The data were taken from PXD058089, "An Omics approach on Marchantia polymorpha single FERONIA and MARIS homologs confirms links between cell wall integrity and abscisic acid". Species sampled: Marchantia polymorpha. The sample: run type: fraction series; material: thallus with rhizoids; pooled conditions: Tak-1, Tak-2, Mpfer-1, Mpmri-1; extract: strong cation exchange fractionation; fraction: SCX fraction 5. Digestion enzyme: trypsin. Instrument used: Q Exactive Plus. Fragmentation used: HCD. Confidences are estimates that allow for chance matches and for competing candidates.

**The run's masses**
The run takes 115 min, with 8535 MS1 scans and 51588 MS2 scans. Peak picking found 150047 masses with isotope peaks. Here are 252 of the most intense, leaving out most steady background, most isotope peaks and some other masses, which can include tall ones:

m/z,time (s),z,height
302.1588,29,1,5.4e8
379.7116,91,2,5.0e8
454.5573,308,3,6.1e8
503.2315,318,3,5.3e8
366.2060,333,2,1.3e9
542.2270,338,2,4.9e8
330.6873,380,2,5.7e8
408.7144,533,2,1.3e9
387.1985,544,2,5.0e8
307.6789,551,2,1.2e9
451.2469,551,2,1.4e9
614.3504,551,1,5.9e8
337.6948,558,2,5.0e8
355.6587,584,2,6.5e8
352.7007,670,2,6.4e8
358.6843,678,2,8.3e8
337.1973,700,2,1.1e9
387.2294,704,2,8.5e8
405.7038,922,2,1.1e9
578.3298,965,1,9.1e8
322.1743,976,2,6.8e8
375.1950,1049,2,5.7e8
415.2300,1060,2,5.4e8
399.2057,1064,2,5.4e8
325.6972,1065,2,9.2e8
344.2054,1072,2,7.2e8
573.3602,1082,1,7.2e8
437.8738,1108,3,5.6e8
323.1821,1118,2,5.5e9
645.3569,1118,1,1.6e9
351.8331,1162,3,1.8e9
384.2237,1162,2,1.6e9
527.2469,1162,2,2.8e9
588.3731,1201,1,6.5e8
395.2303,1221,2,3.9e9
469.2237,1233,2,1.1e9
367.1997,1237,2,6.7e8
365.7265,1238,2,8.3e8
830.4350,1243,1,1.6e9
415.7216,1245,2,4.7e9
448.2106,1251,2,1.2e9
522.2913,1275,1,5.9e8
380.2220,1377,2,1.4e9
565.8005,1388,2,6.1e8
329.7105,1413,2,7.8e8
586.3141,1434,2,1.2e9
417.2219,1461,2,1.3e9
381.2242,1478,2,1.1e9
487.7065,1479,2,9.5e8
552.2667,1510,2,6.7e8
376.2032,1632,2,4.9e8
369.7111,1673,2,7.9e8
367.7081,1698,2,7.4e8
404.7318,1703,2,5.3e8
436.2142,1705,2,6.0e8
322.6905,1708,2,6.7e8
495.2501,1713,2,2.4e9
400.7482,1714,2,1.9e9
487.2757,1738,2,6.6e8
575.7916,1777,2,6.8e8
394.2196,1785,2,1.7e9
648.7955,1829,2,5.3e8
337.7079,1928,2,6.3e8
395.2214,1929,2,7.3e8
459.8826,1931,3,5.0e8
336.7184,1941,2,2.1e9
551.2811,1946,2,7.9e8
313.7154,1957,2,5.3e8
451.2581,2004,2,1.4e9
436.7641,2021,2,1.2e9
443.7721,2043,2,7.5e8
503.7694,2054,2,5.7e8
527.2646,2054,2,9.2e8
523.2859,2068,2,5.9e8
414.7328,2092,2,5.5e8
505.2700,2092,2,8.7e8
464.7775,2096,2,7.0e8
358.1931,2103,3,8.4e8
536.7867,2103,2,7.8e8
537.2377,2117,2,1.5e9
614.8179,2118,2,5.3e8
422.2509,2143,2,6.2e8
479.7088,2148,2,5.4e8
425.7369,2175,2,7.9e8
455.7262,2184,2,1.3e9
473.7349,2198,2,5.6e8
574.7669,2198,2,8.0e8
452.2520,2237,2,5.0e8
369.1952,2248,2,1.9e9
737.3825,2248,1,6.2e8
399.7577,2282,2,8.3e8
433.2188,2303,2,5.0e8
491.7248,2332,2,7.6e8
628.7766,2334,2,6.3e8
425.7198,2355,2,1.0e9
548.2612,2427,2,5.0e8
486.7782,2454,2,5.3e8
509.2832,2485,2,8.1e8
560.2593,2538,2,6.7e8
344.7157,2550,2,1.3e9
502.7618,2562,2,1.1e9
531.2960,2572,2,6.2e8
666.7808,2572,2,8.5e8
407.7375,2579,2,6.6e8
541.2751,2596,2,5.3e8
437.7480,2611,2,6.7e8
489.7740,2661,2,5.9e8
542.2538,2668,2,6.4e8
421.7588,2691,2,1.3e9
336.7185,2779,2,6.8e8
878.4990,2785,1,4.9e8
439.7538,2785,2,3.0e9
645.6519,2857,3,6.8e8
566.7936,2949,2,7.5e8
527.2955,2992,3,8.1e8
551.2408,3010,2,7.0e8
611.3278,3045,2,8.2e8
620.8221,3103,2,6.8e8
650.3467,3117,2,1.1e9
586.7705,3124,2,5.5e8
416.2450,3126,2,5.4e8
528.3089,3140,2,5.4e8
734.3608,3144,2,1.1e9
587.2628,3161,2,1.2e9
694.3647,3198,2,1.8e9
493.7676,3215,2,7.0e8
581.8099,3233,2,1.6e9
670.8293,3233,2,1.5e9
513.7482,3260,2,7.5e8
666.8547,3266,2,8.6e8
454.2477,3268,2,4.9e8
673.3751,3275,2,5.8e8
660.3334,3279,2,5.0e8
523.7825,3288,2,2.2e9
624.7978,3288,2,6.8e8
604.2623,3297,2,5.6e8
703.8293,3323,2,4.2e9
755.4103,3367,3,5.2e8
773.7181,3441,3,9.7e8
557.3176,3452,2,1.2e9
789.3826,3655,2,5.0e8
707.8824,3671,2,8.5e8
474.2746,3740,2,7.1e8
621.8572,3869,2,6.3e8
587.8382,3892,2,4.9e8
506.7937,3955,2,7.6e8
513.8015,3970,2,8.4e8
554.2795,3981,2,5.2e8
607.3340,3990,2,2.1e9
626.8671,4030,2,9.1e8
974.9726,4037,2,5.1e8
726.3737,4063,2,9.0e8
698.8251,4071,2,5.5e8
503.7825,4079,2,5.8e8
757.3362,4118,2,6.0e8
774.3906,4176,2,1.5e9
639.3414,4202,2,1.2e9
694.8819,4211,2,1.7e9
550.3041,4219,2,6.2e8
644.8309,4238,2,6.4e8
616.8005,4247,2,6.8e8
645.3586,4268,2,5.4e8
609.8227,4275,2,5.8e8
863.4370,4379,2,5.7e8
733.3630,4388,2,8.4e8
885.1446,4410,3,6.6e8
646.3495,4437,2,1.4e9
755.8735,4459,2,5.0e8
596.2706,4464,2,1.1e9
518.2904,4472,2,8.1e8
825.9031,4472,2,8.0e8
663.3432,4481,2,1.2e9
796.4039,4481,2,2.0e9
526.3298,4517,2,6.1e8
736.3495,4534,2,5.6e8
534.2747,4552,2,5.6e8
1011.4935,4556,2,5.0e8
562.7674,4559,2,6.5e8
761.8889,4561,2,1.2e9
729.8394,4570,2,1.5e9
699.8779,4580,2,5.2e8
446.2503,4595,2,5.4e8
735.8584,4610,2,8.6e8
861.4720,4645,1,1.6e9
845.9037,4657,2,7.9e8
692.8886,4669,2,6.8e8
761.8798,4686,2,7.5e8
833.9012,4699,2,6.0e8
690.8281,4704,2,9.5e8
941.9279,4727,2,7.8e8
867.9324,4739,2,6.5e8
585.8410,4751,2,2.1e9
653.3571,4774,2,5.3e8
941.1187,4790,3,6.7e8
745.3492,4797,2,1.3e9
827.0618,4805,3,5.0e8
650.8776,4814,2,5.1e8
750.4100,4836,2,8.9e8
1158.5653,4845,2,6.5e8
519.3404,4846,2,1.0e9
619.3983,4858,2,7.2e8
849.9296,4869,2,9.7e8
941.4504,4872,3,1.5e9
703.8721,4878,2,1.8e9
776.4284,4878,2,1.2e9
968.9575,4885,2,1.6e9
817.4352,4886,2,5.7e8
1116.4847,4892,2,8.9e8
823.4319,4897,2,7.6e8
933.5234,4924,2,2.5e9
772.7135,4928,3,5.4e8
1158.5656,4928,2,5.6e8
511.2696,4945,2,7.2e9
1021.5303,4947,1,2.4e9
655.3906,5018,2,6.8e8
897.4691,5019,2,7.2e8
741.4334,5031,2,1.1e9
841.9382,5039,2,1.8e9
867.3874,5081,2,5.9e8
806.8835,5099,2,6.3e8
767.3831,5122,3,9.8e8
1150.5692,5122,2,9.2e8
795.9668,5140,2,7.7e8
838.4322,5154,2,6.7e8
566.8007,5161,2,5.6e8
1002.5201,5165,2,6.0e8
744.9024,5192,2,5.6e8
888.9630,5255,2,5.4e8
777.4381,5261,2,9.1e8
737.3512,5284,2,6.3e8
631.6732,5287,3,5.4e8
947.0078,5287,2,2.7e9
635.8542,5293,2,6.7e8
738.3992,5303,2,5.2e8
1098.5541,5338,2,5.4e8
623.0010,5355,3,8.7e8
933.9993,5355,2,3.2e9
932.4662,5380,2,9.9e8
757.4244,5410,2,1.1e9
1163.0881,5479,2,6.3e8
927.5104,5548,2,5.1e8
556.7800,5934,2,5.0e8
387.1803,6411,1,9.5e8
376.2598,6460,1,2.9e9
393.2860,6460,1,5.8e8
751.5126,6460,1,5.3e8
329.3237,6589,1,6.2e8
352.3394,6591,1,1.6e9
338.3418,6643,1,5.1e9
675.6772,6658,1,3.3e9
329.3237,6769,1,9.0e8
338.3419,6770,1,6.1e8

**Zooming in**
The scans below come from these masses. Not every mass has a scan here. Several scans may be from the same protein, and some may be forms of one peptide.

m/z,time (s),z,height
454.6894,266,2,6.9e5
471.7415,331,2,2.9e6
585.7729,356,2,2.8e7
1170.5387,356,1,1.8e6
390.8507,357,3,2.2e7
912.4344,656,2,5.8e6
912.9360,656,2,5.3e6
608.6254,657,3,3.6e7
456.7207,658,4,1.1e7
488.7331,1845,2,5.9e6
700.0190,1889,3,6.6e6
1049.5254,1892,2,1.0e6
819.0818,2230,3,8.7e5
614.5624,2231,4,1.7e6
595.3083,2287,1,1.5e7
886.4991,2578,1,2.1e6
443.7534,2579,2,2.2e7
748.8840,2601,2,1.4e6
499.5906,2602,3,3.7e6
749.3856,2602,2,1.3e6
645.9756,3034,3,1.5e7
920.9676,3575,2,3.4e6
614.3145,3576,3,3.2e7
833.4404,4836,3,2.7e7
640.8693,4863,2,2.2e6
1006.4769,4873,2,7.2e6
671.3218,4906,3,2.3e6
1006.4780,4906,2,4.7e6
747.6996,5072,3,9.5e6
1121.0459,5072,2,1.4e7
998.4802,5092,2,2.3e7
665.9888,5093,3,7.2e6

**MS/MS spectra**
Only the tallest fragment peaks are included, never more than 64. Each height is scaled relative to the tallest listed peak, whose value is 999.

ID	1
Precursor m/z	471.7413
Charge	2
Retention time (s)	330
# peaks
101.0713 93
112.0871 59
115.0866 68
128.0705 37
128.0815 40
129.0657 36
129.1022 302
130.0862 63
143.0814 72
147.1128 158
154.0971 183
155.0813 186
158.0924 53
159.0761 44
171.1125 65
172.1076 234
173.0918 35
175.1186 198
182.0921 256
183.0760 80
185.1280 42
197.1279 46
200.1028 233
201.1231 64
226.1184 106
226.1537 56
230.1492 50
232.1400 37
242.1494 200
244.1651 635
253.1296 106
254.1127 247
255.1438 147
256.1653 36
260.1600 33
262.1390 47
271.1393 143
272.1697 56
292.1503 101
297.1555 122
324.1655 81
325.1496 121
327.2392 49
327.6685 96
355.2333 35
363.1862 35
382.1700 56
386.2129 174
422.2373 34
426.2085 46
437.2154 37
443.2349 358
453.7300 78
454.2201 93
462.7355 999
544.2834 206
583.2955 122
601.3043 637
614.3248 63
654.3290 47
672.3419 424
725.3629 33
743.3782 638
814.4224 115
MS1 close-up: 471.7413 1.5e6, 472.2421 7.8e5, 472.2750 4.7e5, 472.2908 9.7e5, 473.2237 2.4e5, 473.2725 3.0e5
Putative IDs:
- QAAAGTGPGGR: firm, 99%
From: Clu domain-containing protein (Mp_6g08800, A0AAF6BQ08)
Fragment ions:
mz,ion
462.7355,parent-H2O++
743.3782,y9+
601.3043,y7+
672.3419,y8+
443.2349,y5+
182.0921,b2-H2O+
254.1127,b3-NH3+
172.1076,a2+
200.1028,b2+
544.2834,y6+
175.1186,y1+
155.0813,internal GP
386.2129,y4+
271.1393,b3+
583.2955,y7-H2O+
325.1496,b4-NH3+
814.4224,y10+
253.1296,b3-H2O+
292.1503,y7-H2O++
327.6685,y8-H2O++
101.0713,a1+
324.1655,b4-H2O+
183.0760,b2-NH3+
143.0814,internal AA
115.0866,internal AA-CO
112.0871,immonium R-NH3
382.1700,b5-NH3+
158.0924,y1-NH3+
426.2085,y5-NH3+
159.0761,internal GT
232.1400,y2+
129.0657,internal AG
363.1862,y9-H2O++
725.3629,y9-H2O+

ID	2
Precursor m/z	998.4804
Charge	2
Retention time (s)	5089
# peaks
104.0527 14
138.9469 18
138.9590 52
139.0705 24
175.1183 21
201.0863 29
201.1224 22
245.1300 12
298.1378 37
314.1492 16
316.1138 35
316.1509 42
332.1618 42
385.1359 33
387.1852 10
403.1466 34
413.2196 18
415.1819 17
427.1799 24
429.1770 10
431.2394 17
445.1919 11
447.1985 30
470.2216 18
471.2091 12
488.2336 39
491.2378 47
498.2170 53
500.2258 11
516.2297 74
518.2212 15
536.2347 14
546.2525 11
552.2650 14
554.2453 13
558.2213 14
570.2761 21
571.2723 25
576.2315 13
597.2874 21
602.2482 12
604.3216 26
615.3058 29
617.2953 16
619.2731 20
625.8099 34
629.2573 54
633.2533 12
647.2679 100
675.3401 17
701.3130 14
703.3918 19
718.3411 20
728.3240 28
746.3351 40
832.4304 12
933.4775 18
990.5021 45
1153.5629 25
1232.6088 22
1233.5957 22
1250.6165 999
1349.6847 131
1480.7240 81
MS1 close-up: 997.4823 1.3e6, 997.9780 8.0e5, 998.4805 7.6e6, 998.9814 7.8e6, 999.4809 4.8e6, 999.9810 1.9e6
Putative IDs:
- AEDSLMVPYGTEVIGMQR: firm, 99%
From: Clu domain-containing protein (Mp_6g08800, A0AAF6BQ08)
Fragment ions:
mz,ion
1250.6165,y11+
1349.6847,y12+
647.2679,b6+
1480.7240,y13+
516.2297,b5+
629.2573,b6-H2O+
498.2170,b5-H2O+
491.2378,y4+
990.5021,y9+
332.1618,internal SLM
316.1509,internal DSL
746.3351,b7+
488.2336,a5+
298.1378,internal DSL-H2O
316.1138,b3+
403.1466,b4+
625.8099,y11++
385.1359,b4-H2O+
201.0863,b2+
728.3240,b7-H2O+
604.3216,y5+
1153.5629,y10+
201.1224,internal SL
1232.6088,y11-H2O+
1233.5957,y11-NH3+
175.1183,y1+
619.2731,a6+
718.3411,a7+
703.3918,y6+
933.4775,y8+
675.3401,y12++
617.2953,y11-NH3++
104.0527,immonium M
832.4304,y7+
245.1300,internal LM
445.1919,internal EDSL
387.1852,internal GTEV

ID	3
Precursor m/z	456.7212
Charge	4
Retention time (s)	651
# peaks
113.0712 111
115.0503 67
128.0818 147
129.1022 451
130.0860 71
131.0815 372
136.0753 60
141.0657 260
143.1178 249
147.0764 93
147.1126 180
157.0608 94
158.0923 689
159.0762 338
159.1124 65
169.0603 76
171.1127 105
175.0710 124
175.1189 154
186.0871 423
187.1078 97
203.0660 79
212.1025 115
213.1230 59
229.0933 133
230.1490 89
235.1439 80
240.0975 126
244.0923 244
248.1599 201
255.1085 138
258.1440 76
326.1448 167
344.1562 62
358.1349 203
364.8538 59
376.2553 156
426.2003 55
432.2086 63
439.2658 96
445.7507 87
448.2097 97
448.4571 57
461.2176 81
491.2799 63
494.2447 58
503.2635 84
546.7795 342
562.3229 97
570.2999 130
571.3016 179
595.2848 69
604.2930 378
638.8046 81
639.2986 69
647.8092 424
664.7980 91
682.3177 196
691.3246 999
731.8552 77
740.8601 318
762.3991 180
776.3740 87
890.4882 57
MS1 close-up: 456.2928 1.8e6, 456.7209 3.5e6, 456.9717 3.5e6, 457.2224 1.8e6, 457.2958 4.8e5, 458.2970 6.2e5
Putative IDs:
- NASAVSSDSDKAEADKTK: firm, 99%
From: Clu domain-containing protein (Mp_6g08800, A0AAF6BQ08)
Fragment ions:
mz,ion
691.3246,y13++
158.0923,a2+
129.1022,y1-H2O+
647.8092,y12++
186.0871,b2+
604.2930,y11++
131.0815,internal AS-CO
546.7795,y10++
159.0762,internal AS
740.8601,y14++
141.0657,internal AS-H2O
143.1178,internal AV-CO
248.1599,y2+
682.3177,y13-H2O++
762.3991,y7+
147.1126,y1+
326.1448,b4-H2O+
376.2553,y3+
255.1085,b3-H2O+
175.0710,internal SS
171.1127,internal AV
187.1078,internal VS
562.3229,y5+
157.0608,internal SS-H2O
147.0764,internal SS-CO
230.1490,y2-H2O+
445.7507,y8++
776.3740,y15++
503.2635,y9++
461.2176,y13+++
638.8046,y12-H2O++
203.0660,internal SD
731.8552,y14-H2O++
258.1440,internal SAV
169.0603,b2-NH3+
130.0860,y1-NH3+
595.2848,y11-H2O++
639.2986,y12-NH3++
159.1124,internal VS-CO
491.2799,y4+
432.2086,y12+++
344.1562,b4+
364.8538,y10+++
494.2447,y14+++
890.4882,y8+
426.2003,b5-NH3+

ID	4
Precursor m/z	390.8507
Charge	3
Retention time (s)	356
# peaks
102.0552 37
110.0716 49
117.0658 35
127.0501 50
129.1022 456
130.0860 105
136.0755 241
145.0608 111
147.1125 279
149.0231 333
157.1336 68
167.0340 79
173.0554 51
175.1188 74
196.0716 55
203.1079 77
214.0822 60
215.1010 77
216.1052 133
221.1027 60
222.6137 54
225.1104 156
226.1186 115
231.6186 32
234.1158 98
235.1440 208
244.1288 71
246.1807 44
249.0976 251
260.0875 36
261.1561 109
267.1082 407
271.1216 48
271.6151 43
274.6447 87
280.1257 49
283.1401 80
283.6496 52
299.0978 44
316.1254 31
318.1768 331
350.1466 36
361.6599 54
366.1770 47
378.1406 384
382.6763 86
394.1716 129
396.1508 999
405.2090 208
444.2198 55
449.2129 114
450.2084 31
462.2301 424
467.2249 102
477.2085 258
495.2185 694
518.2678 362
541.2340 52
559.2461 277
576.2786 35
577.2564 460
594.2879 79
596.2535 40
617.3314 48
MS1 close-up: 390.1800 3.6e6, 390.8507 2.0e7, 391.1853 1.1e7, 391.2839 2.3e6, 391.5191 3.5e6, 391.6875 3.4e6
Putative IDs:
- EHEVVDGSGNK: firm, 99%
From: Clu domain-containing protein (Mp_6g08800, A0AAF6BQ08)
Fragment ions:
mz,ion
396.1508,b3+
495.2185,b4+
577.2564,y6+
129.1022,y1-H2O+
462.2301,y5+
267.1082,b2+
378.1406,b3-H2O+
318.1768,y3+
147.1125,y1+
559.2461,y6-H2O+
477.2085,b4-H2O+
249.0976,b2-H2O+
405.2090,y4+
145.0608,internal GS
261.1561,y2+
130.0860,y1-NH3+
467.2249,a4+
594.2879,b5+
203.1079,y4++
215.1010,internal VD
244.1288,y2-NH3+
444.2198,y5-H2O+
222.6137,y5-H2O++
173.0554,internal DG
127.0501,internal GS-H2O
110.0716,immonium H
280.1257,y6-H2O++
366.1770,internal HEV
102.0552,a1+
260.0875,internal DGS
117.0658,internal GS-CO
576.2786,b5-H2O+
231.6186,y5++
316.1254,internal GSGN

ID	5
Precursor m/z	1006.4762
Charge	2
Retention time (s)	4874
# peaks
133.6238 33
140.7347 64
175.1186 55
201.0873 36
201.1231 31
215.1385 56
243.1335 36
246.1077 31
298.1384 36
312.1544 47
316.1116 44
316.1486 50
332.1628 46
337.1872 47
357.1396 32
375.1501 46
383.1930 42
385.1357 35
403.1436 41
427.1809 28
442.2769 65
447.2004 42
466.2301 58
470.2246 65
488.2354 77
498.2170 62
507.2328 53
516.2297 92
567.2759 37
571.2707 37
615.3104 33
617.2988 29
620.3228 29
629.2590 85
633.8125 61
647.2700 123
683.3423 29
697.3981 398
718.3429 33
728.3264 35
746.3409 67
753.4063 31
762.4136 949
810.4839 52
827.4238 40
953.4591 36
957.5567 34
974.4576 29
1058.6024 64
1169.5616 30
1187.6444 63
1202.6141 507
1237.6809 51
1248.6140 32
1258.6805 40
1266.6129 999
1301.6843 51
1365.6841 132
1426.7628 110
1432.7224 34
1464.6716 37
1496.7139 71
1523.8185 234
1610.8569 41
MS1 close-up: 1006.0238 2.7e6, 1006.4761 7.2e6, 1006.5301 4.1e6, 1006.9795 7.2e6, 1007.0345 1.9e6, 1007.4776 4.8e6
Compared with scan 2, this peptide measures about 15.99 Da heavier. The peaks in common include that scan's b2+, b3+, b4+, b5+, b6+, b7+ and y1+. Shifted by that mass, divided by the ion's charge: that scan's y4+ to 507.2328, y5+ to 620.3228, y10+ to 1169.5616, y11+ to 1266.6129, y11++ to 633.8125.
Putative IDs:
- AEDSLMVPYGTEVIGM[+15.9949]QR: firm, 99%
From: Clu domain-containing protein (Mp_6g08800, A0AAF6BQ08)
Fragment ions:
mz,ion
1266.6129,y11+
1202.6141,y11-CH4SO+
1365.6841,y12+
647.2700,b6+
516.2297,b5+
629.2590,b6-H2O+
1496.7139,y13+
746.3409,b7+
498.2170,b5-H2O+
633.8125,y11++
175.1186,y1+
507.2328,y4+
1301.6843,y12-CH4SO+
316.1486,internal DSL
332.1628,internal SLM
375.1501,a4+
316.1116,b3+
403.1436,b4+
298.1384,internal DSL-H2O
201.0873,b2+
385.1357,b4-H2O+
728.3264,b7-H2O+
1432.7224,y13-CH4SO+
718.3429,a7+
1248.6140,y11-H2O+
1169.5616,y10+
683.3423,y12++
620.3228,y5+
Probable second peptide in the scan: EISASPPAAETFIPSAPVAR (2+), giving b2+ 243.1335, y4+ 442.2769, b5+ 488.2354, y7+ 697.3981, y8+ 810.4839, b10+ 953.4591, y9+ 957.5567, y10+ 1058.6024, y11+ 1187.6444, y12+ 1258.6805, y14+ 1426.7628, y15+ 1523.8185, y16+ 1610.8569

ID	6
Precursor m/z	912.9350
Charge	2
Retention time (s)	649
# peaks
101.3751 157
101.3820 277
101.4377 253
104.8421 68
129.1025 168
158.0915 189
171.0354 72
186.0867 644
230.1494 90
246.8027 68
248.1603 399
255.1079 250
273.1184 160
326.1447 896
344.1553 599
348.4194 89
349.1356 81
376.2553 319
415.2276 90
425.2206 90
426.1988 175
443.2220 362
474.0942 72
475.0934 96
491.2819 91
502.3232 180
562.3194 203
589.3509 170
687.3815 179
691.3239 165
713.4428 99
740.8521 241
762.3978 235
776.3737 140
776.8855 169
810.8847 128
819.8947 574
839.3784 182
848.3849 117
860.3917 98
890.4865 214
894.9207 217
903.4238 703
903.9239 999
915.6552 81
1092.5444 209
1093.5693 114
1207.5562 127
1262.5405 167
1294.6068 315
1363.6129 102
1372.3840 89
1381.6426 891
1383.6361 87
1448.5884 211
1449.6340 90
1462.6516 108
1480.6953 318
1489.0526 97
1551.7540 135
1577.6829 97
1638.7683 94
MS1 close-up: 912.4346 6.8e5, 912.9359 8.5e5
Putative IDs:
- NASAVSSDSDKAEADKTK picked at isotope +1: firm, 99%
From: Clu domain-containing protein (Mp_6g08800, A0AAF6BQ08)
Fragment ions:
mz,ion
903.9239,parent-NH3++
326.1447,b4-H2O+
1381.6426,y13+
903.4238,parent-H2O++
186.0867,b2+
344.1553,b4+
819.8947,y16++
248.1603,y2+
443.2220,b5+
376.2553,y3+
1480.6953,y14+
1294.6068,y12+
255.1079,b3-H2O+
740.8521,y14++
762.3978,y7+
890.4865,y8+
1448.5884,b15+
1092.5444,y10+
562.3194,y5+
158.0915,a2+
839.3784,b17++
426.1988,b5-NH3+
129.1025,y1-H2O+
1262.5405,b13+
691.3239,y13++
273.1184,b3+
776.3737,y15++
1551.7540,y15+
810.8847,y16-H2O++
1207.5562,y11+
1363.6129,y13-H2O+
1638.7683,y16+
491.2819,y4+
425.2206,b5-H2O+
415.2276,a5+
230.1494,y2-H2O+

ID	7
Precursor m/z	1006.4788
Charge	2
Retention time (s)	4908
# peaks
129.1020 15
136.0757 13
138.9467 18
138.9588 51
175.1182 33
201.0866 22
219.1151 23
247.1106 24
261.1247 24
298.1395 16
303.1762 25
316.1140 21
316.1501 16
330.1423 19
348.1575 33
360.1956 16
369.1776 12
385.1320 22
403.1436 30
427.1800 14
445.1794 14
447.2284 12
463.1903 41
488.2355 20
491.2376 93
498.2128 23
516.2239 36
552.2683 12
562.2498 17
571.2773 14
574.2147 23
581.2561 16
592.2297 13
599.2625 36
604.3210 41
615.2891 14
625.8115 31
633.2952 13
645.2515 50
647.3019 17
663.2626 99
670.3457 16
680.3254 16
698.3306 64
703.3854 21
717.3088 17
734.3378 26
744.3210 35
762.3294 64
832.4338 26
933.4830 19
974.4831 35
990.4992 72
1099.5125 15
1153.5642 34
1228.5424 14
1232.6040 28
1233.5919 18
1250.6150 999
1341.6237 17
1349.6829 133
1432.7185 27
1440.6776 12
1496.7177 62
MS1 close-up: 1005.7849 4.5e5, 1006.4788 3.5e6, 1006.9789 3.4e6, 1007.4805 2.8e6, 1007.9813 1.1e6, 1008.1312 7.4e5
The same precursor as scan 5. A modification may sit on another residue here, which would move the fragments between the two sites. The peaks in common include that scan's b2+, b3+, b4+, b5+, y1+ and y13+.
Putative IDs:
- AEDSLM[+15.9949]VPYGTEVIGMQR: firm, 99%
From: Clu domain-containing protein (Mp_6g08800, A0AAF6BQ08)
Fragment ions:
mz,ion
1250.6150,y11+
1349.6829,y12+
663.2626,b6+
491.2376,y4+
990.4992,y9+
698.3306,b7-CH4SO+
762.3294,b7+
1496.7177,y13+
645.2515,b6-H2O+
604.3210,y5+
516.2239,b5+
599.2625,b6-CH4SO+
744.3210,b7-H2O+
1153.5642,y10+
348.1575,internal SLM[+15.9949]
175.1182,y1+
625.8115,y11++
403.1436,b4+
1232.6040,y11-H2O+
1432.7185,y13-CH4SO+
832.4338,y7+
734.3378,a7+
303.1762,y2+
247.1106,internal M[+15.9949]V
261.1247,internal LM[+15.9949]
219.1151,internal M[+15.9949]V-CO
498.2128,b5-H2O+
385.1320,b4-H2O+
201.0866,b2+
703.3854,y6+
316.1140,b3+
488.2355,a5+
933.4830,y8+
1233.5919,y11-NH3+
647.3019,internal PYGTEV
316.1501,internal DSL
360.1956,internal LM[+15.9949]V
298.1395,internal DSL-H2O
136.0757,immonium Y
447.2284,internal SLM[+15.9949]V

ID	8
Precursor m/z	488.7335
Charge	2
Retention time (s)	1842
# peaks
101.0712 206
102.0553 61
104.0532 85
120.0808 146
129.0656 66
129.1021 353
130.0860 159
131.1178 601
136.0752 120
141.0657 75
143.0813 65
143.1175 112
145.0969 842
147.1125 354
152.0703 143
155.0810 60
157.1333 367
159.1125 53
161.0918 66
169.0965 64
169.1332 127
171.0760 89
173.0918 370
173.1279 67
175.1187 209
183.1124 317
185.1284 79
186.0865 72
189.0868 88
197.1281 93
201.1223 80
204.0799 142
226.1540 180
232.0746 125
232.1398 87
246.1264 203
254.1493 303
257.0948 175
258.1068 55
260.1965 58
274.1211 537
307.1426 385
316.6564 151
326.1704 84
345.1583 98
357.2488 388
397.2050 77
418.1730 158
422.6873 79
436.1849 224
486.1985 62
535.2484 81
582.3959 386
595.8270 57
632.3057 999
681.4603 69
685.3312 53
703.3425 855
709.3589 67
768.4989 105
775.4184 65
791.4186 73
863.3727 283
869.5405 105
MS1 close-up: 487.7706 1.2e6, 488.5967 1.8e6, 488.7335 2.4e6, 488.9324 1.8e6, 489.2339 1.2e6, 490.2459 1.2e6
Putative IDs:
- LC[+57.0215]APVEC[+57.0215]K: firm, 99%
From: Clu domain-containing protein (Mp_6g08800, A0AAF6BQ08)
Fragment ions:
mz,ion
632.3057,y5+
703.3425,y6+
274.1211,b2+
307.1426,y2+
147.1125,y1+
129.1021,y1-H2O+
863.3727,y7+
436.1849,y3+
246.1264,a2+
130.0860,y1-NH3+
418.1730,y3-H2O+
316.6564,y5++
345.1583,b3+
326.1704,internal PVE
535.2484,y4+
397.2050,internal APVE
486.1985,internal PVEC[+57.0215]
102.0553,immonium E
685.3312,y6-H2O+
Probable second peptide in the scan: TATSSM[+15.9949]TSVPKPLK (3+), giving b2+ 173.0918, y2+ 260.1965, y3+ 357.2488, y5+ 582.3959, y6+ 681.4603, y7+ 768.4989, y8+ 869.5405

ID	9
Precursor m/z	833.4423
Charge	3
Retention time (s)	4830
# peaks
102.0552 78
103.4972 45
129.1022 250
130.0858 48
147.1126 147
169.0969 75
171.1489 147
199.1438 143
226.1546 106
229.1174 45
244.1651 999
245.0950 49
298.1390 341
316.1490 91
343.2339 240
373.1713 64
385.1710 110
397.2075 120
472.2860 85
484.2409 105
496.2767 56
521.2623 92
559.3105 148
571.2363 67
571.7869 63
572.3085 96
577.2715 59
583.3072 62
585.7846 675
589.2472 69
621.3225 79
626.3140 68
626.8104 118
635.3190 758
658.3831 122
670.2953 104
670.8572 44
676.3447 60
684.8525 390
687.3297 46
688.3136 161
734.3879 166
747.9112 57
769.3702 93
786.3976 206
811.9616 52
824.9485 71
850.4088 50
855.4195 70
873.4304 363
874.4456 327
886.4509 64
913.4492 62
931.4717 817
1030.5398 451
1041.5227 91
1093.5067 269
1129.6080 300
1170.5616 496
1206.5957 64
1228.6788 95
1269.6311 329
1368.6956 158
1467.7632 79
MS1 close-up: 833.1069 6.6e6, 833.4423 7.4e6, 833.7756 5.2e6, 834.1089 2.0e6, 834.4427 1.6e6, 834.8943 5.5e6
Putative IDs:
- KVETNDVSPAEVVVVGSEVSEVPK picked at isotope +1: firm, 99%
From: Clu domain-containing protein (Mp_6g08800, A0AAF6BQ08)
Fragment ions:
mz,ion
244.1651,y2+
931.4717,y9+
635.3190,b12++
585.7846,b11++
1170.5616,b11+
1030.5398,y10+
684.8525,b13++
873.4304,b8+
298.1390,internal PAE
1269.6311,b12+
874.4456,y8+
1129.6080,y11+
129.1022,y1-H2O+
343.2339,y3+
786.3976,b7+
734.3879,b14++
1368.6956,b13+
559.3105,y5+
147.1126,y1+
171.1489,internal VV-CO
199.1438,internal VV
397.2075,internal PAEV
626.8104,b12-NH3++
385.1710,internal SPAE
226.1546,y2-H2O+
572.3085,b5+
1228.6788,y12+
769.3702,b7-NH3+
521.2623,b10++
316.1490,internal SEV
1041.5227,b10+
1467.7632,b14+
102.0552,immonium E
169.0969,internal PA
855.4195,b8-H2O+
626.3140,b12-H2O++
373.1713,internal VGSE
676.3447,b13-NH3++
577.2715,b11-NH3++
496.2767,internal PAEVV
130.0858,y1-NH3+
687.3297,b6+
229.1174,internal VE

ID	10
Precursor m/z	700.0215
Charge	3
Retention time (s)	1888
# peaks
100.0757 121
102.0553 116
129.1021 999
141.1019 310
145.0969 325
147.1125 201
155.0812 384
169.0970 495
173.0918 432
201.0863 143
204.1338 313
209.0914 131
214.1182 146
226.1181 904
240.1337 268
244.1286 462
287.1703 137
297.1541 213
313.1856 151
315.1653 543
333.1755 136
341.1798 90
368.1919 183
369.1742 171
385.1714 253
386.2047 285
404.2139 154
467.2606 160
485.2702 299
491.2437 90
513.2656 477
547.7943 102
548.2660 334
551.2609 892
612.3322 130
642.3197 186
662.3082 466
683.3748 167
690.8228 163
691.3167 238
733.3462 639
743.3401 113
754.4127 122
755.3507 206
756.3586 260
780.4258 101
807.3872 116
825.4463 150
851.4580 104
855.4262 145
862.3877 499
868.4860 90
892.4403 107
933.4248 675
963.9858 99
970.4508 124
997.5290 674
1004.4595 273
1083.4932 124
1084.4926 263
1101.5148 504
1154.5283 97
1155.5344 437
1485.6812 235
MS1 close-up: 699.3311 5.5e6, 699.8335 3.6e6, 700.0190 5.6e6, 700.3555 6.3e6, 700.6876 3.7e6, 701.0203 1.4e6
Putative IDs:
- ATAAAVKPSAEPAAEANGSAEGK: firm, 99%
From: Clu domain-containing protein (Mp_6g08800, A0AAF6BQ08)
Fragment ions:
mz,ion
129.1021,y1-H2O+
226.1181,b3-H2O+
551.2609,y12++
933.4248,y10+
997.5290,b11+
733.3462,y8+
315.1653,b4+
1101.5148,y12+
862.3877,y9+
169.0970,internal PA
662.3082,y7+
244.1286,b3+
173.0918,b2+
155.0812,b2-H2O+
548.2660,y6+
145.0969,a2+
204.1338,y2+
141.1019,internal PA-CO
485.2702,b6+
386.2047,b5+
1004.4595,y11+
240.1337,internal PAA
1084.4926,y12-NH3+
385.1714,internal PSAE
1485.6812,y16+
297.1541,b4-H2O+
147.1125,y1+
368.1919,b5-H2O+
369.1742,internal AEPA
467.2606,b6-H2O+
404.2139,y4+
313.1856,internal KPS
214.1182,internal AAA
201.0863,internal AE
287.1703,a4+
333.1755,y3+
807.3872,y17++
102.0553,immonium E
743.3401,y16++
892.4403,y19++
851.4580,b10-NH3+
547.7943,b12++
780.4258,b9-NH3+
868.4860,b10+
491.2437,y5+

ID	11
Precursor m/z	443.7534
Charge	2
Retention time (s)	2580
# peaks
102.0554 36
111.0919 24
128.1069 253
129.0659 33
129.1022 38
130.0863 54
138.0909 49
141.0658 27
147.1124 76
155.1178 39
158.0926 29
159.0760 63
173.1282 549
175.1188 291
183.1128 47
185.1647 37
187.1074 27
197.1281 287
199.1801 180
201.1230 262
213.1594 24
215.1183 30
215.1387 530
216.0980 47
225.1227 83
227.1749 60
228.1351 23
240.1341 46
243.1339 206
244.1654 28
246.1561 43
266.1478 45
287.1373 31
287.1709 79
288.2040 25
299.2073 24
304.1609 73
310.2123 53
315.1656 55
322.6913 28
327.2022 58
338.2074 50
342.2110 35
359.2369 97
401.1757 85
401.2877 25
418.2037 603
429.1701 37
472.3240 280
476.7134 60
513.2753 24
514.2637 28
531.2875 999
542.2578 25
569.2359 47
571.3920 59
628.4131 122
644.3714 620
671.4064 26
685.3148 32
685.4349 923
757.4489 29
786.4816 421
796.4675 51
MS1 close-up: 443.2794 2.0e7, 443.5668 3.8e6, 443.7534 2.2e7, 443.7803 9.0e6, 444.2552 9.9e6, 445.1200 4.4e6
Putative IDs:
- ELIINER: good, 95%
From: Clu domain-containing protein (Mp_6g08800, A0AAF6BQ08)
Fragment ions:
mz,ion
531.2875,y4+
644.3714,y5+
418.2037,y3+
215.1387,a2+
175.1188,y1+
243.1339,b2+
199.1801,internal LI-CO
401.1757,y3-NH3+
225.1227,b2-H2O+
304.1609,y2+
227.1749,internal LI
338.2074,b3-H2O+
266.1478,y4++
102.0554,a1+
287.1373,y2-NH3+
757.4489,y6+
158.0926,y1-NH3+
514.2637,y4-NH3+
322.6913,y5++
513.2753,y4-H2O+
228.1351,internal IN
Probable second peptide in the scan: VTGGVILAR (2+), giving b2+ 201.1230, y2+ 246.1561, b4+ 315.1656, y3+ 359.2369, y4+ 472.3240, y5+ 571.3920, y6+ 628.4131, y7+ 685.4349, y8+ 786.4816

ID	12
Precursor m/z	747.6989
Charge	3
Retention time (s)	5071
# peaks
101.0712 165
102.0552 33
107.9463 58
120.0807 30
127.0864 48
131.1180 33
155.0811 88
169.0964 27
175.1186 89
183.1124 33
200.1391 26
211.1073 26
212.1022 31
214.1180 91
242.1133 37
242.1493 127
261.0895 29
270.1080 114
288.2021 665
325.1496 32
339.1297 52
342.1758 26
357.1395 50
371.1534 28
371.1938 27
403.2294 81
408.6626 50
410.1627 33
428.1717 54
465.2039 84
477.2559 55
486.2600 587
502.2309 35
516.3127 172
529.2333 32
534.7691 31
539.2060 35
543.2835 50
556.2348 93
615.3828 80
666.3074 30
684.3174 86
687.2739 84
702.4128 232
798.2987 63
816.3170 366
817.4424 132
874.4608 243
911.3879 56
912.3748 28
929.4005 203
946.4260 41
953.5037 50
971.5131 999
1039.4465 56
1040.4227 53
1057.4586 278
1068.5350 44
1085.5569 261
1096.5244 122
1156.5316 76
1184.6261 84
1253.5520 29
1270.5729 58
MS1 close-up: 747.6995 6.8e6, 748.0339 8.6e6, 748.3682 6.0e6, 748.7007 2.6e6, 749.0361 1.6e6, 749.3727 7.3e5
Putative IDs:
- GPSGEQMELQVNPGDSVLDLR: firm, 98%
From: Clu domain-containing protein (Mp_6g08800, A0AAF6BQ08)
Fragment ions:
mz,ion
971.5131,y9+
288.2021,y2+
486.2600,y9++
816.3170,b8+
1057.4586,b10+
1085.5569,y10+
874.4608,y8+
702.4128,y6+
929.4005,b9+
516.3127,y4+
101.0712,immonium Q
817.4424,y7+
242.1493,internal LQ
270.1080,internal PGD
556.2348,b6+
214.1180,a3+
175.1186,y1+
155.0811,b2+
1184.6261,y11+
687.2739,b7+
403.2294,y3+
615.3828,y5+
1156.5316,b11+
1270.5729,b12+
1039.4465,b10-H2O+
911.3879,b9-H2O+
477.2559,y9-H2O++
428.1717,b5+
357.1395,internal PGDS
953.5037,y9-H2O+
543.2835,y10++
127.0864,a2+
1068.5350,y10-NH3+
242.1133,b3+
539.2060,b6-NH3+
502.2309,internal QMEL
102.0552,immonium E
410.1627,b5-H2O+
212.1022,internal NP
534.7691,y10-NH3++
1253.5520,b12-NH3+
261.0895,internal ME
912.3748,b9-NH3+
371.1534,internal PSGE
371.1938,internal ELQ
342.1758,internal QVN

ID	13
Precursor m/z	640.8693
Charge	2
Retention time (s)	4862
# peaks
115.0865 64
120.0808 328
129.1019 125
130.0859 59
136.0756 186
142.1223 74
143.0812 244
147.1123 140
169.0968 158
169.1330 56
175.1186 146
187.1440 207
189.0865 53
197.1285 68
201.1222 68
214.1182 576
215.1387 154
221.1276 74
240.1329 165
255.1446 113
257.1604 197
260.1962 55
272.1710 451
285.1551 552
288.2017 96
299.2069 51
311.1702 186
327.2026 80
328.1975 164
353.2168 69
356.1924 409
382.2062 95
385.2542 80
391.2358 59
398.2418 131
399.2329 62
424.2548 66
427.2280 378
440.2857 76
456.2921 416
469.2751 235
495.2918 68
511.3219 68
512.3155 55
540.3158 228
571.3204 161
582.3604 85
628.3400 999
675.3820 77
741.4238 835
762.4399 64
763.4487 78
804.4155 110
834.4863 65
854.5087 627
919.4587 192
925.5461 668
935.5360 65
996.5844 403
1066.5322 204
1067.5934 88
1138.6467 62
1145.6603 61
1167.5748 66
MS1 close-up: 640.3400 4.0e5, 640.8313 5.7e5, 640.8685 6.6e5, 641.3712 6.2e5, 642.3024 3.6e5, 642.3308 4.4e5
Putative IDs:
- AAAAAALLGDALPR: firm, 99%
From: Clu domain-containing protein (Mp_6g08800, A0AAF6BQ08)
Fragment ions:
mz,ion
628.3400,y6+
741.4238,y7+
925.5461,y9+
854.5087,y8+
214.1182,b3+
285.1551,b4+
272.1710,y2+
456.2921,y4+
356.1924,b5+
996.5844,y10+
427.2280,b6+
143.0812,b2+
540.3158,b7+
257.1604,a4+
328.1975,a5+
571.3204,y5+
175.1186,y1+
255.1446,y2-NH3+
327.2026,internal AAAL
385.2542,y3+
115.0865,a2+
399.2329,a6+
1138.6467,y12+
512.3155,a7+

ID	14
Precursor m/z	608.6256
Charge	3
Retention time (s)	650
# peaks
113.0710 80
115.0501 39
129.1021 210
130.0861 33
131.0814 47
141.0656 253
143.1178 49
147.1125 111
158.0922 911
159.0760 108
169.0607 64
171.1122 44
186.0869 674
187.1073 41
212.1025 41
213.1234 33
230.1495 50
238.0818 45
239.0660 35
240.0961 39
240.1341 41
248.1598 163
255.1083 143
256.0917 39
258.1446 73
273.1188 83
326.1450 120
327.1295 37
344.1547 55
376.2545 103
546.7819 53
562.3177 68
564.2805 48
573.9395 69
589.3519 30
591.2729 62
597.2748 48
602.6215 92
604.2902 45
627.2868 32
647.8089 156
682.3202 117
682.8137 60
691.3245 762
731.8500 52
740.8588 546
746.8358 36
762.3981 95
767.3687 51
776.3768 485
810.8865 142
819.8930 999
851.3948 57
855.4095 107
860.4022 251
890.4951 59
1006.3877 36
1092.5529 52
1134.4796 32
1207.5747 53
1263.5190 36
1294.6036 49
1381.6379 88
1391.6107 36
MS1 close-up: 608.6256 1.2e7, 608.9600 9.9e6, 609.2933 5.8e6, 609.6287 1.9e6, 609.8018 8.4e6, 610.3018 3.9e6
The same neutral mass as scan 3, at another charge and at about the same time. The peaks in common include scan 3's y7+, y8+, y10++, y11++, y12++, y13++, y14++ and y15++.
Putative IDs:
- NASAVSSDSDKAEADKTK: firm, 99%
From: Clu domain-containing protein (Mp_6g08800, A0AAF6BQ08)
Fragment ions:
mz,ion
819.8930,y16++
158.0922,a2+
691.3245,y13++
186.0869,b2+
740.8588,y14++
776.3768,y15++
141.0656,internal AS-H2O
129.1021,y1-H2O+
248.1598,y2+
647.8089,y12++
255.1083,b3-H2O+
810.8865,y16-H2O++
326.1450,b4-H2O+
682.3202,y13-H2O++
147.1125,y1+
159.0760,internal AS
855.4095,y17++
376.2545,y3+
762.3981,y7+
602.6215,parent-H2O+++
1381.6379,y13+
273.1188,b3+
258.1446,internal SAV
562.3177,y5+
169.0607,b2-NH3+
682.8137,y13-NH3++
890.4951,y8+
344.1547,b4+
546.7819,y10++
1207.5747,y11+
731.8500,y14-H2O++
1092.5529,y10+
767.3687,y15-H2O++
230.1495,y2-H2O+
1294.6036,y12+
143.1178,internal AV-CO
131.0814,internal AS-CO
604.2902,y11++
171.1122,internal AV
240.1341,internal SAV-H2O
187.1073,internal VS
256.0917,b3-NH3+
327.1295,b4-NH3+
130.0861,y1-NH3+

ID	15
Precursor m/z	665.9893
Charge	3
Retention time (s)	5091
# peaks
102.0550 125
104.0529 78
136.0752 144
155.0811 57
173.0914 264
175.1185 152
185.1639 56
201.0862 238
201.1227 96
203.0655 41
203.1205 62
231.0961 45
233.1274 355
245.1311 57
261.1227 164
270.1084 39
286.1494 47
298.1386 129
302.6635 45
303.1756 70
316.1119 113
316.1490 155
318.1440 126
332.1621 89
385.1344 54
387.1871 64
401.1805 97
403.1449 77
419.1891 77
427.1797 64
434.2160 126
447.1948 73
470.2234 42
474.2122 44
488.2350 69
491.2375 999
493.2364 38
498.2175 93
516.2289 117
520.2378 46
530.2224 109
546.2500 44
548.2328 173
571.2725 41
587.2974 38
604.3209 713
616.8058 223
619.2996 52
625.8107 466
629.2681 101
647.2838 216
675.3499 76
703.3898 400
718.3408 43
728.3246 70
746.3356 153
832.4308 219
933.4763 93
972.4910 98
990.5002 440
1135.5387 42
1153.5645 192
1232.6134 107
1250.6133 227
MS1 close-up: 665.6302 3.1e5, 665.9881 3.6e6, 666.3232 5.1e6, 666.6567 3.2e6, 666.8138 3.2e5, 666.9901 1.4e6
The same neutral mass as scan 2, at another charge and at about the same time. The peaks in common include that scan's y6+, y7+, y8+, y9+, y10+, y11+, y11++ and y12++.
Putative IDs:
- AEDSLMVPYGTEVIGMQR: firm, 99%
From: Clu domain-containing protein (Mp_6g08800, A0AAF6BQ08)
Fragment ions:
mz,ion
491.2375,y4+
604.3209,y5+
625.8107,y11++
990.5002,y9+
703.3898,y6+
233.1274,internal PY-CO
173.0914,a2+
201.0862,b2+
1250.6133,y11+
616.8058,y11-H2O++
832.4308,y7+
1153.5645,y10+
548.2328,internal PYGTE
261.1227,internal PY
316.1490,internal DSL
746.3356,b7+
175.1185,y1+
136.0752,immonium Y
298.1386,internal DSL-H2O
318.1440,internal PYG
434.2160,y3+
102.0550,immonium E
516.2289,b5+
316.1119,b3+
1232.6134,y11-H2O+
972.4910,y9-H2O+
201.1227,internal SL
933.4763,y8+
498.2175,b5-H2O+
332.1621,internal SLM
104.0529,immonium M
403.1449,b4+
419.1891,internal PYGT
675.3499,y12++
303.1756,y2+
728.3246,b7-H2O+
488.2350,a5+
387.1871,internal GTEV
245.1311,internal LM
385.1344,b4-H2O+
286.1494,y2-NH3+
231.0961,internal TE
302.6635,y5++
474.2122,y4-NH3+
718.3408,a7+
203.0655,internal DS
587.2974,y5-NH3+

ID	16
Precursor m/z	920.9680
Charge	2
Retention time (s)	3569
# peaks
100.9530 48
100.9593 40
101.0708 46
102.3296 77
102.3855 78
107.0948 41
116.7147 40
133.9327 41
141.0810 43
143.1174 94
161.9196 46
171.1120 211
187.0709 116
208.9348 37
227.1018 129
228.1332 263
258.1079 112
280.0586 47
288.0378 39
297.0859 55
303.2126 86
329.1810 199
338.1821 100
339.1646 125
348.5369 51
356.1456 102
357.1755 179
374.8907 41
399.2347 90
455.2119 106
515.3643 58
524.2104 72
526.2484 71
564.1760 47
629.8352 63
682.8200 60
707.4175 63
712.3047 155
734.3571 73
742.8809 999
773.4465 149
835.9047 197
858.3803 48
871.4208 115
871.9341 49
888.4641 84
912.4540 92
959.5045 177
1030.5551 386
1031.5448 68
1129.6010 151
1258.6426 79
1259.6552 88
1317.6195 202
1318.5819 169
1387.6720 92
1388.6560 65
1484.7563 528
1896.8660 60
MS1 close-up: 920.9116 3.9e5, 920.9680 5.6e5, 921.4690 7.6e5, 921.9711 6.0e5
Putative IDs:
- VAGEPEEVAADEELVRK: firm, 99%
From: Clu domain-containing protein (Mp_6g08800, A0AAF6BQ08)
Fragment ions:
mz,ion
742.8809,y13++
1484.7563,y13+
1030.5551,y9+
228.1332,b3+
171.1120,b2+
329.1810,a4+
835.9047,y15++
357.1755,b4+
959.5045,y8+
712.3047,b7+
1129.6010,y10+
773.4465,y6+
227.1018,internal EP
339.1646,b4-H2O+
187.0709,internal GE
871.4208,y16++
258.1079,internal AGE
455.2119,internal PEEV
356.1456,internal EPE
143.1174,a2+
912.4540,parent-NH3++
1259.6552,y11+ iso1
303.2126,y2+
888.4641,y7+
1258.6426,y11+
734.3571,y13-NH3++
526.2484,internal PEEVA
629.8352,y11++
515.3643,y4+

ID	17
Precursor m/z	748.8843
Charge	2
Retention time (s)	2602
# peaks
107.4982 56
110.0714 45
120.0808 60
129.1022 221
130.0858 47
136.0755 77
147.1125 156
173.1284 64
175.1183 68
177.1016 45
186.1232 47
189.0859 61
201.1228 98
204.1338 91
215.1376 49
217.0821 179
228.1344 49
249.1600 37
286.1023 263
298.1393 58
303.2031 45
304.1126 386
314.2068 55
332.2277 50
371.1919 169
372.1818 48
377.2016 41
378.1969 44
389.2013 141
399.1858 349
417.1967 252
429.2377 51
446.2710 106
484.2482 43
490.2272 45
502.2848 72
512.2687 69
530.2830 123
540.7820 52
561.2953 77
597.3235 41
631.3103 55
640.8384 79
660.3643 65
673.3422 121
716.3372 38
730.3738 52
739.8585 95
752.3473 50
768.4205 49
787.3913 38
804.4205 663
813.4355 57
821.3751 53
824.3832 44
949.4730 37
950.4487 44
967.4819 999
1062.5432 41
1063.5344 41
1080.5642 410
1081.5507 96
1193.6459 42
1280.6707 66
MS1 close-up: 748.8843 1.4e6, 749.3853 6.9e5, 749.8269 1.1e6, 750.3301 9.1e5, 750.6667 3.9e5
Putative IDs:
- TDSLLYGSVDNGKK: firm, 98%
From: Clu domain-containing protein (Mp_6g08800, A0AAF6BQ08)
Fragment ions:
mz,ion
967.4819,y9+
804.4205,y8+
1080.5642,y10+
304.1126,b3+
399.1858,b4-H2O+
286.1023,b3-H2O+
417.1967,b4+
129.1022,y1-H2O+
217.0821,b2+
147.1125,y1+
389.2013,a4+
530.2830,b5+
446.2710,y4+
201.1228,internal SL
640.8384,y12++
136.0755,immonium Y
561.2953,y5+
502.2848,a5+
512.2687,b5-H2O+
1280.6707,y12+
660.3643,y6+
173.1284,internal SL-CO
189.0859,a2+
314.2068,internal SLL
540.7820,y10++
730.3738,y7-NH3+
429.2377,y4-NH3+
332.2277,y3+
186.1232,internal GK
130.0858,y1-NH3+
950.4487,y9-NH3+
484.2482,y9++
1193.6459,y11+
597.3235,y11++
1063.5344,y10-NH3+
1062.5432,y10-H2O+
787.3913,y8-NH3+
949.4730,y9-H2O+

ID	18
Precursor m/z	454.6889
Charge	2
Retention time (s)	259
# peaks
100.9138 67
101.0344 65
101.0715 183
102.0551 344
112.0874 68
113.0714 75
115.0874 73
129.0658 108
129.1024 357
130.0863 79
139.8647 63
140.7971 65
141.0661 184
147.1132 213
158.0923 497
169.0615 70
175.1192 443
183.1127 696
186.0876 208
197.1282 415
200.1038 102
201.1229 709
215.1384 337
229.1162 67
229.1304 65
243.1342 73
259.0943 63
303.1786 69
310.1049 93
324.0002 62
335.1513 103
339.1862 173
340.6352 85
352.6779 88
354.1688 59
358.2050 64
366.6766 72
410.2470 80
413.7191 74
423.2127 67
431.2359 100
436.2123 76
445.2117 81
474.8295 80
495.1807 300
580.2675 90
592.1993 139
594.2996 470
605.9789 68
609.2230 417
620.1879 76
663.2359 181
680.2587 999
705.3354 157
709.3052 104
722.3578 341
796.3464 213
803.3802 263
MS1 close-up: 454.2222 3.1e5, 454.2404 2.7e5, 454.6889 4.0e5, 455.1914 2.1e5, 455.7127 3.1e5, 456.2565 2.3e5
Putative IDs:
- EVANC[+57.0215]C[+57.0215]R: good, 85%
From: Clu domain-containing protein (Mp_6g08800, A0AAF6BQ08)
Fragment ions:
mz,ion
680.2587,y5+
201.1229,a2+
158.0923,y1-NH3+
175.1192,y1+
609.2230,y4+
102.0551,a1+
495.1807,y3+
663.2359,y5-NH3+
592.1993,y4-NH3+
335.1513,y2+
340.6352,y5++
112.0874,immonium R-NH3
229.1162,b2+

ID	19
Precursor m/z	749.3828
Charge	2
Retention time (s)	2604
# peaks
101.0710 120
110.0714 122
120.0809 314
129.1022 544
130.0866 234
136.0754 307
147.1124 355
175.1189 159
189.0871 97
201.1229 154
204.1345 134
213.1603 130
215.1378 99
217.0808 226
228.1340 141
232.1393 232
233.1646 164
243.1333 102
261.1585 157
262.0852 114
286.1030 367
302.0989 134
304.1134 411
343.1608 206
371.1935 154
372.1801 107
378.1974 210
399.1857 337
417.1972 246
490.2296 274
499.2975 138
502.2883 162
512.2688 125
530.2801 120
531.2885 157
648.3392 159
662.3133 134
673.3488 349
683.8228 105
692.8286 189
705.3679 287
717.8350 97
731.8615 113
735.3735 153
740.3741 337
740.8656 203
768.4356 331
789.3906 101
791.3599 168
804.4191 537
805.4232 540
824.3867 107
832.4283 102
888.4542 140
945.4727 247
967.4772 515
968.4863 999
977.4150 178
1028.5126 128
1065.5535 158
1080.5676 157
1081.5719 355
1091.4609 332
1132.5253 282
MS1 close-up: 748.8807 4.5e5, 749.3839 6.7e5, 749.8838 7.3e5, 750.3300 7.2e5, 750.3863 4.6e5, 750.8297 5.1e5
Putative IDs:
- TDSLLYGSVDNGKK picked at isotope +1: good, 90%
From: Clu domain-containing protein (Mp_6g08800, A0AAF6BQ08)
Fragment ions:
mz,ion
968.4863,y9+ iso1
129.1022,y1-H2O+
805.4232,y8+ iso1
804.4191,y8+
967.4772,y9+
304.1134,b3+
286.1030,b3-H2O+
147.1124,y1+
1081.5719,y10+ iso1
399.1857,b4-H2O+
740.3741,parent-NH3++
136.0754,immonium Y
417.1972,b4+
130.0866,y1-NH3+
217.0808,b2+
502.2883,a5+
531.2885,b5+ iso1
1080.5676,y10+
512.2688,b5-H2O+
530.2801,b5+
189.0871,a2+

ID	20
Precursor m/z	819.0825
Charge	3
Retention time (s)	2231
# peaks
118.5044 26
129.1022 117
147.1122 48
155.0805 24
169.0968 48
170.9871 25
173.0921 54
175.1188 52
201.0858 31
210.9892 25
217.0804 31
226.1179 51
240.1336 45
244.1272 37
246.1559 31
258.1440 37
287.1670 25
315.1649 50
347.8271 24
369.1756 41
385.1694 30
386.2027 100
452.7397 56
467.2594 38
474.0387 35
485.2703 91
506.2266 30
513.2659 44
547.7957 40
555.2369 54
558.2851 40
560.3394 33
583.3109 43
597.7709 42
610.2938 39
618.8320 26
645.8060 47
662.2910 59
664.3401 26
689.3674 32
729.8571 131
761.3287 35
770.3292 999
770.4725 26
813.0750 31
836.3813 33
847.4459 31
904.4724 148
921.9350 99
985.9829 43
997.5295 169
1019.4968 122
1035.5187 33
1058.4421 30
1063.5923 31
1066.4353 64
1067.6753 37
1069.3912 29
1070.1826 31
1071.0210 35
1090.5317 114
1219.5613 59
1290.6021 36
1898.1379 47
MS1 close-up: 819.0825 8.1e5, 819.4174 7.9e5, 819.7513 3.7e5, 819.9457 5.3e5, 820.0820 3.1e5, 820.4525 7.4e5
Against scan 10, the neutral mass is about 357.18 Da heavier. Shared peaks include scan 10's b2+, b3+, b4+, b5+, b6+, b11+, b12++ and y1+. Moved by the same mass, divided by the ion's charge: scan 10's y7+ to 1019.4968 (y10+ here), y8+ to 1090.5317 (y11+ here), y9+ to 1219.5613 (y12+ here), y10+ to 1290.6021 (y13+ here), y12++ to 729.8571 (y15++ here).
Putative IDs:
- ATAAAVKPSAEPAAEAN[+0.9840]GSAEGKVEK: firm, 99%
From: Clu domain-containing protein (Mp_6g08800, A0AAF6BQ08)
Fragment ions:
mz,ion
997.5295,b11+
904.4724,y9+
729.8571,y15++
1019.4968,y10+
129.1022,y1-H2O+
1090.5317,y11+
386.2027,b5+
921.9350,y19++
485.2703,b6+
1219.5613,y12+
452.7397,y9++
173.0921,b2+
555.2369,internal PAAEAN[+0.9840]
226.1179,b3-H2O+
315.1649,b4+
169.0968,internal PA
147.1122,y1+
645.8060,y13++
240.1336,internal PAA
985.9829,y20++
583.3109,b13++
369.1756,internal AEPA
547.7957,b12++
610.2938,y12++
467.2594,b6-H2O+
258.1440,y2-H2O+
244.1272,b3+
1290.6021,y13+
1071.0210,y22++
1035.5187,y21++
560.3394,y5+
813.0750,parent-H2O+++
847.4459,y8+
201.0858,internal AE
385.1694,internal PSAE
618.8320,b14++
155.0805,b2-H2O+

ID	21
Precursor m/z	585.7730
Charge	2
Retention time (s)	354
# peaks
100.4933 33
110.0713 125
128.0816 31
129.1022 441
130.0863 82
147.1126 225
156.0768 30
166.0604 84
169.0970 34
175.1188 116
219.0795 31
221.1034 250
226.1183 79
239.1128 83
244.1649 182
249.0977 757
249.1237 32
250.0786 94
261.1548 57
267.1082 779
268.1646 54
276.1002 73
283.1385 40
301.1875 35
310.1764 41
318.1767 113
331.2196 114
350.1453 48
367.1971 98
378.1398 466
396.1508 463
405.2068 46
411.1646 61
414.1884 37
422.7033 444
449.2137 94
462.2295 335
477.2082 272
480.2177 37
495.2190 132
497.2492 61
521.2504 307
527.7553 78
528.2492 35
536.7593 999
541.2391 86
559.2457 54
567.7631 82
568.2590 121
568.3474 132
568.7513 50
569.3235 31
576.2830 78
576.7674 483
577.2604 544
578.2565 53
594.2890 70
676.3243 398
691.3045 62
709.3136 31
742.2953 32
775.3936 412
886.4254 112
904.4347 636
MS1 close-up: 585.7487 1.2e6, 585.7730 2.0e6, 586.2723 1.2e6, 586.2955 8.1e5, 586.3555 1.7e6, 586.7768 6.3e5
The same neutral mass as scan 4, in a different charge state and at about the same time. The peaks in common include scan 4's b4+, b5+, y1+, y2+, y3+, y4+, y5+ and y6+.
Putative IDs:
- EHEVVDGSGNK: firm, 99%
From: Clu domain-containing protein (Mp_6g08800, A0AAF6BQ08)
Fragment ions:
mz,ion
267.1082,b2+
249.0977,b2-H2O+
904.4347,y9+
577.2604,y6+
576.7674,parent-H2O++
378.1398,b3-H2O+
396.1508,b3+
129.1022,y1-H2O+
775.3936,y8+
676.3243,y7+
462.2295,y5+
521.2504,y10++
477.2082,b4-H2O+
147.1126,y1+
495.2190,b4+
110.0713,immonium H
318.1767,y3+
886.4254,y9-H2O+
239.1128,a2+
130.0863,y1-NH3+
594.2890,b5+
691.3045,b6-H2O+
261.1548,y2+
559.2457,y6-H2O+
405.2068,y4+
709.3136,b6+

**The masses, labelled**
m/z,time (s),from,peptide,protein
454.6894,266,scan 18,EVANC[+57.0215]C[+57.0215]R,Clu domain-containing protein (A0AAF6BQ08)
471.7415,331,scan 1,QAAAGTGPGGR,Clu domain-containing protein (A0AAF6BQ08)
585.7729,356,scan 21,EHEVVDGSGNK,Clu domain-containing protein (A0AAF6BQ08)
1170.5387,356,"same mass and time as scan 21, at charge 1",EHEVVDGSGNK,Clu domain-containing protein (A0AAF6BQ08)
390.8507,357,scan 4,EHEVVDGSGNK,Clu domain-containing protein (A0AAF6BQ08)
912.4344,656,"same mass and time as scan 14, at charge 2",NASAVSSDSDKAEADKTK,Clu domain-containing protein (A0AAF6BQ08)
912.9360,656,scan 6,NASAVSSDSDKAEADKTK picked at isotope +1,Clu domain-containing protein (A0AAF6BQ08)
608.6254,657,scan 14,NASAVSSDSDKAEADKTK,Clu domain-containing protein (A0AAF6BQ08)
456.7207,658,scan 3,NASAVSSDSDKAEADKTK,Clu domain-containing protein (A0AAF6BQ08)
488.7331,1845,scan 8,LC[+57.0215]APVEC[+57.0215]K,Clu domain-containing protein (A0AAF6BQ08)
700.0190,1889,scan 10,ATAAAVKPSAEPAAEANGSAEGK,Clu domain-containing protein (A0AAF6BQ08)
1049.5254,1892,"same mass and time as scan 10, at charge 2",ATAAAVKPSAEPAAEANGSAEGK,Clu domain-containing protein (A0AAF6BQ08)
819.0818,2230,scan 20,ATAAAVKPSAEPAAEAN[+0.9840]GSAEGKVEK,Clu domain-containing protein (A0AAF6BQ08)
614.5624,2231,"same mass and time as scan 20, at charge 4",ATAAAVKPSAEPAAEAN[+0.9840]GSAEGKVEK,Clu domain-containing protein (A0AAF6BQ08)
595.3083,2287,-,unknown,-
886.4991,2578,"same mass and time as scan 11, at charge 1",ELIINER,Clu domain-containing protein (A0AAF6BQ08)
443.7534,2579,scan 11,ELIINER,Clu domain-containing protein (A0AAF6BQ08)
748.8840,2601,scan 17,TDSLLYGSVDNGKK,Clu domain-containing protein (A0AAF6BQ08)
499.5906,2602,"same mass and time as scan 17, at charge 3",TDSLLYGSVDNGKK,Clu domain-containing protein (A0AAF6BQ08)
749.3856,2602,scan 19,TDSLLYGSVDNGKK picked at isotope +1,Clu domain-containing protein (A0AAF6BQ08)
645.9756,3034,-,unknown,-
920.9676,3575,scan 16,VAGEPEEVAADEELVRK,Clu domain-containing protein (A0AAF6BQ08)
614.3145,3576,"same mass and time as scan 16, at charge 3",VAGEPEEVAADEELVRK,Clu domain-containing protein (A0AAF6BQ08)
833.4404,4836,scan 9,KVETNDVSPAEVVVVGSEVSEVPK picked at isotope +1,Clu domain-containing protein (A0AAF6BQ08)
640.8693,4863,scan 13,AAAAAALLGDALPR,Clu domain-containing protein (A0AAF6BQ08)
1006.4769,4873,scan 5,AEDSLMVPYGTEVIGM[+15.9949]QR,Clu domain-containing protein (A0AAF6BQ08)
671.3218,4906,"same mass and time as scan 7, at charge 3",AEDSLM[+15.9949]VPYGTEVIGMQR,Clu domain-containing protein (A0AAF6BQ08)
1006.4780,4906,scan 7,AEDSLM[+15.9949]VPYGTEVIGMQR,Clu domain-containing protein (A0AAF6BQ08)
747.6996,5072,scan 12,GPSGEQMELQVNPGDSVLDLR,Clu domain-containing protein (A0AAF6BQ08)
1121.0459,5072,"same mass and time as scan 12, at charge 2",GPSGEQMELQVNPGDSVLDLR,Clu domain-containing protein (A0AAF6BQ08)
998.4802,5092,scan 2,AEDSLMVPYGTEVIGMQR,Clu domain-containing protein (A0AAF6BQ08)
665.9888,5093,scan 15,AEDSLMVPYGTEVIGMQR,Clu domain-containing protein (A0AAF6BQ08)

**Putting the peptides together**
- Scans 1, 2, 3, 4, 5, 6, 7, 8, 9, 10, 11, 12, 13, 14, 15, 16, 17, 18, 19, 20 and 21: 14 peptides of Clu domain-containing protein (Mp_6g08800, A0AAF6BQ08). These scans cover residues 104-124, 407-424, 532-555, 639-652, 674-684, 687-694, 780-796, 942-959, 1120-1126, 1148-1154, 1337-1347, 1353-1366 and 1447-1472 of its 1500 residues.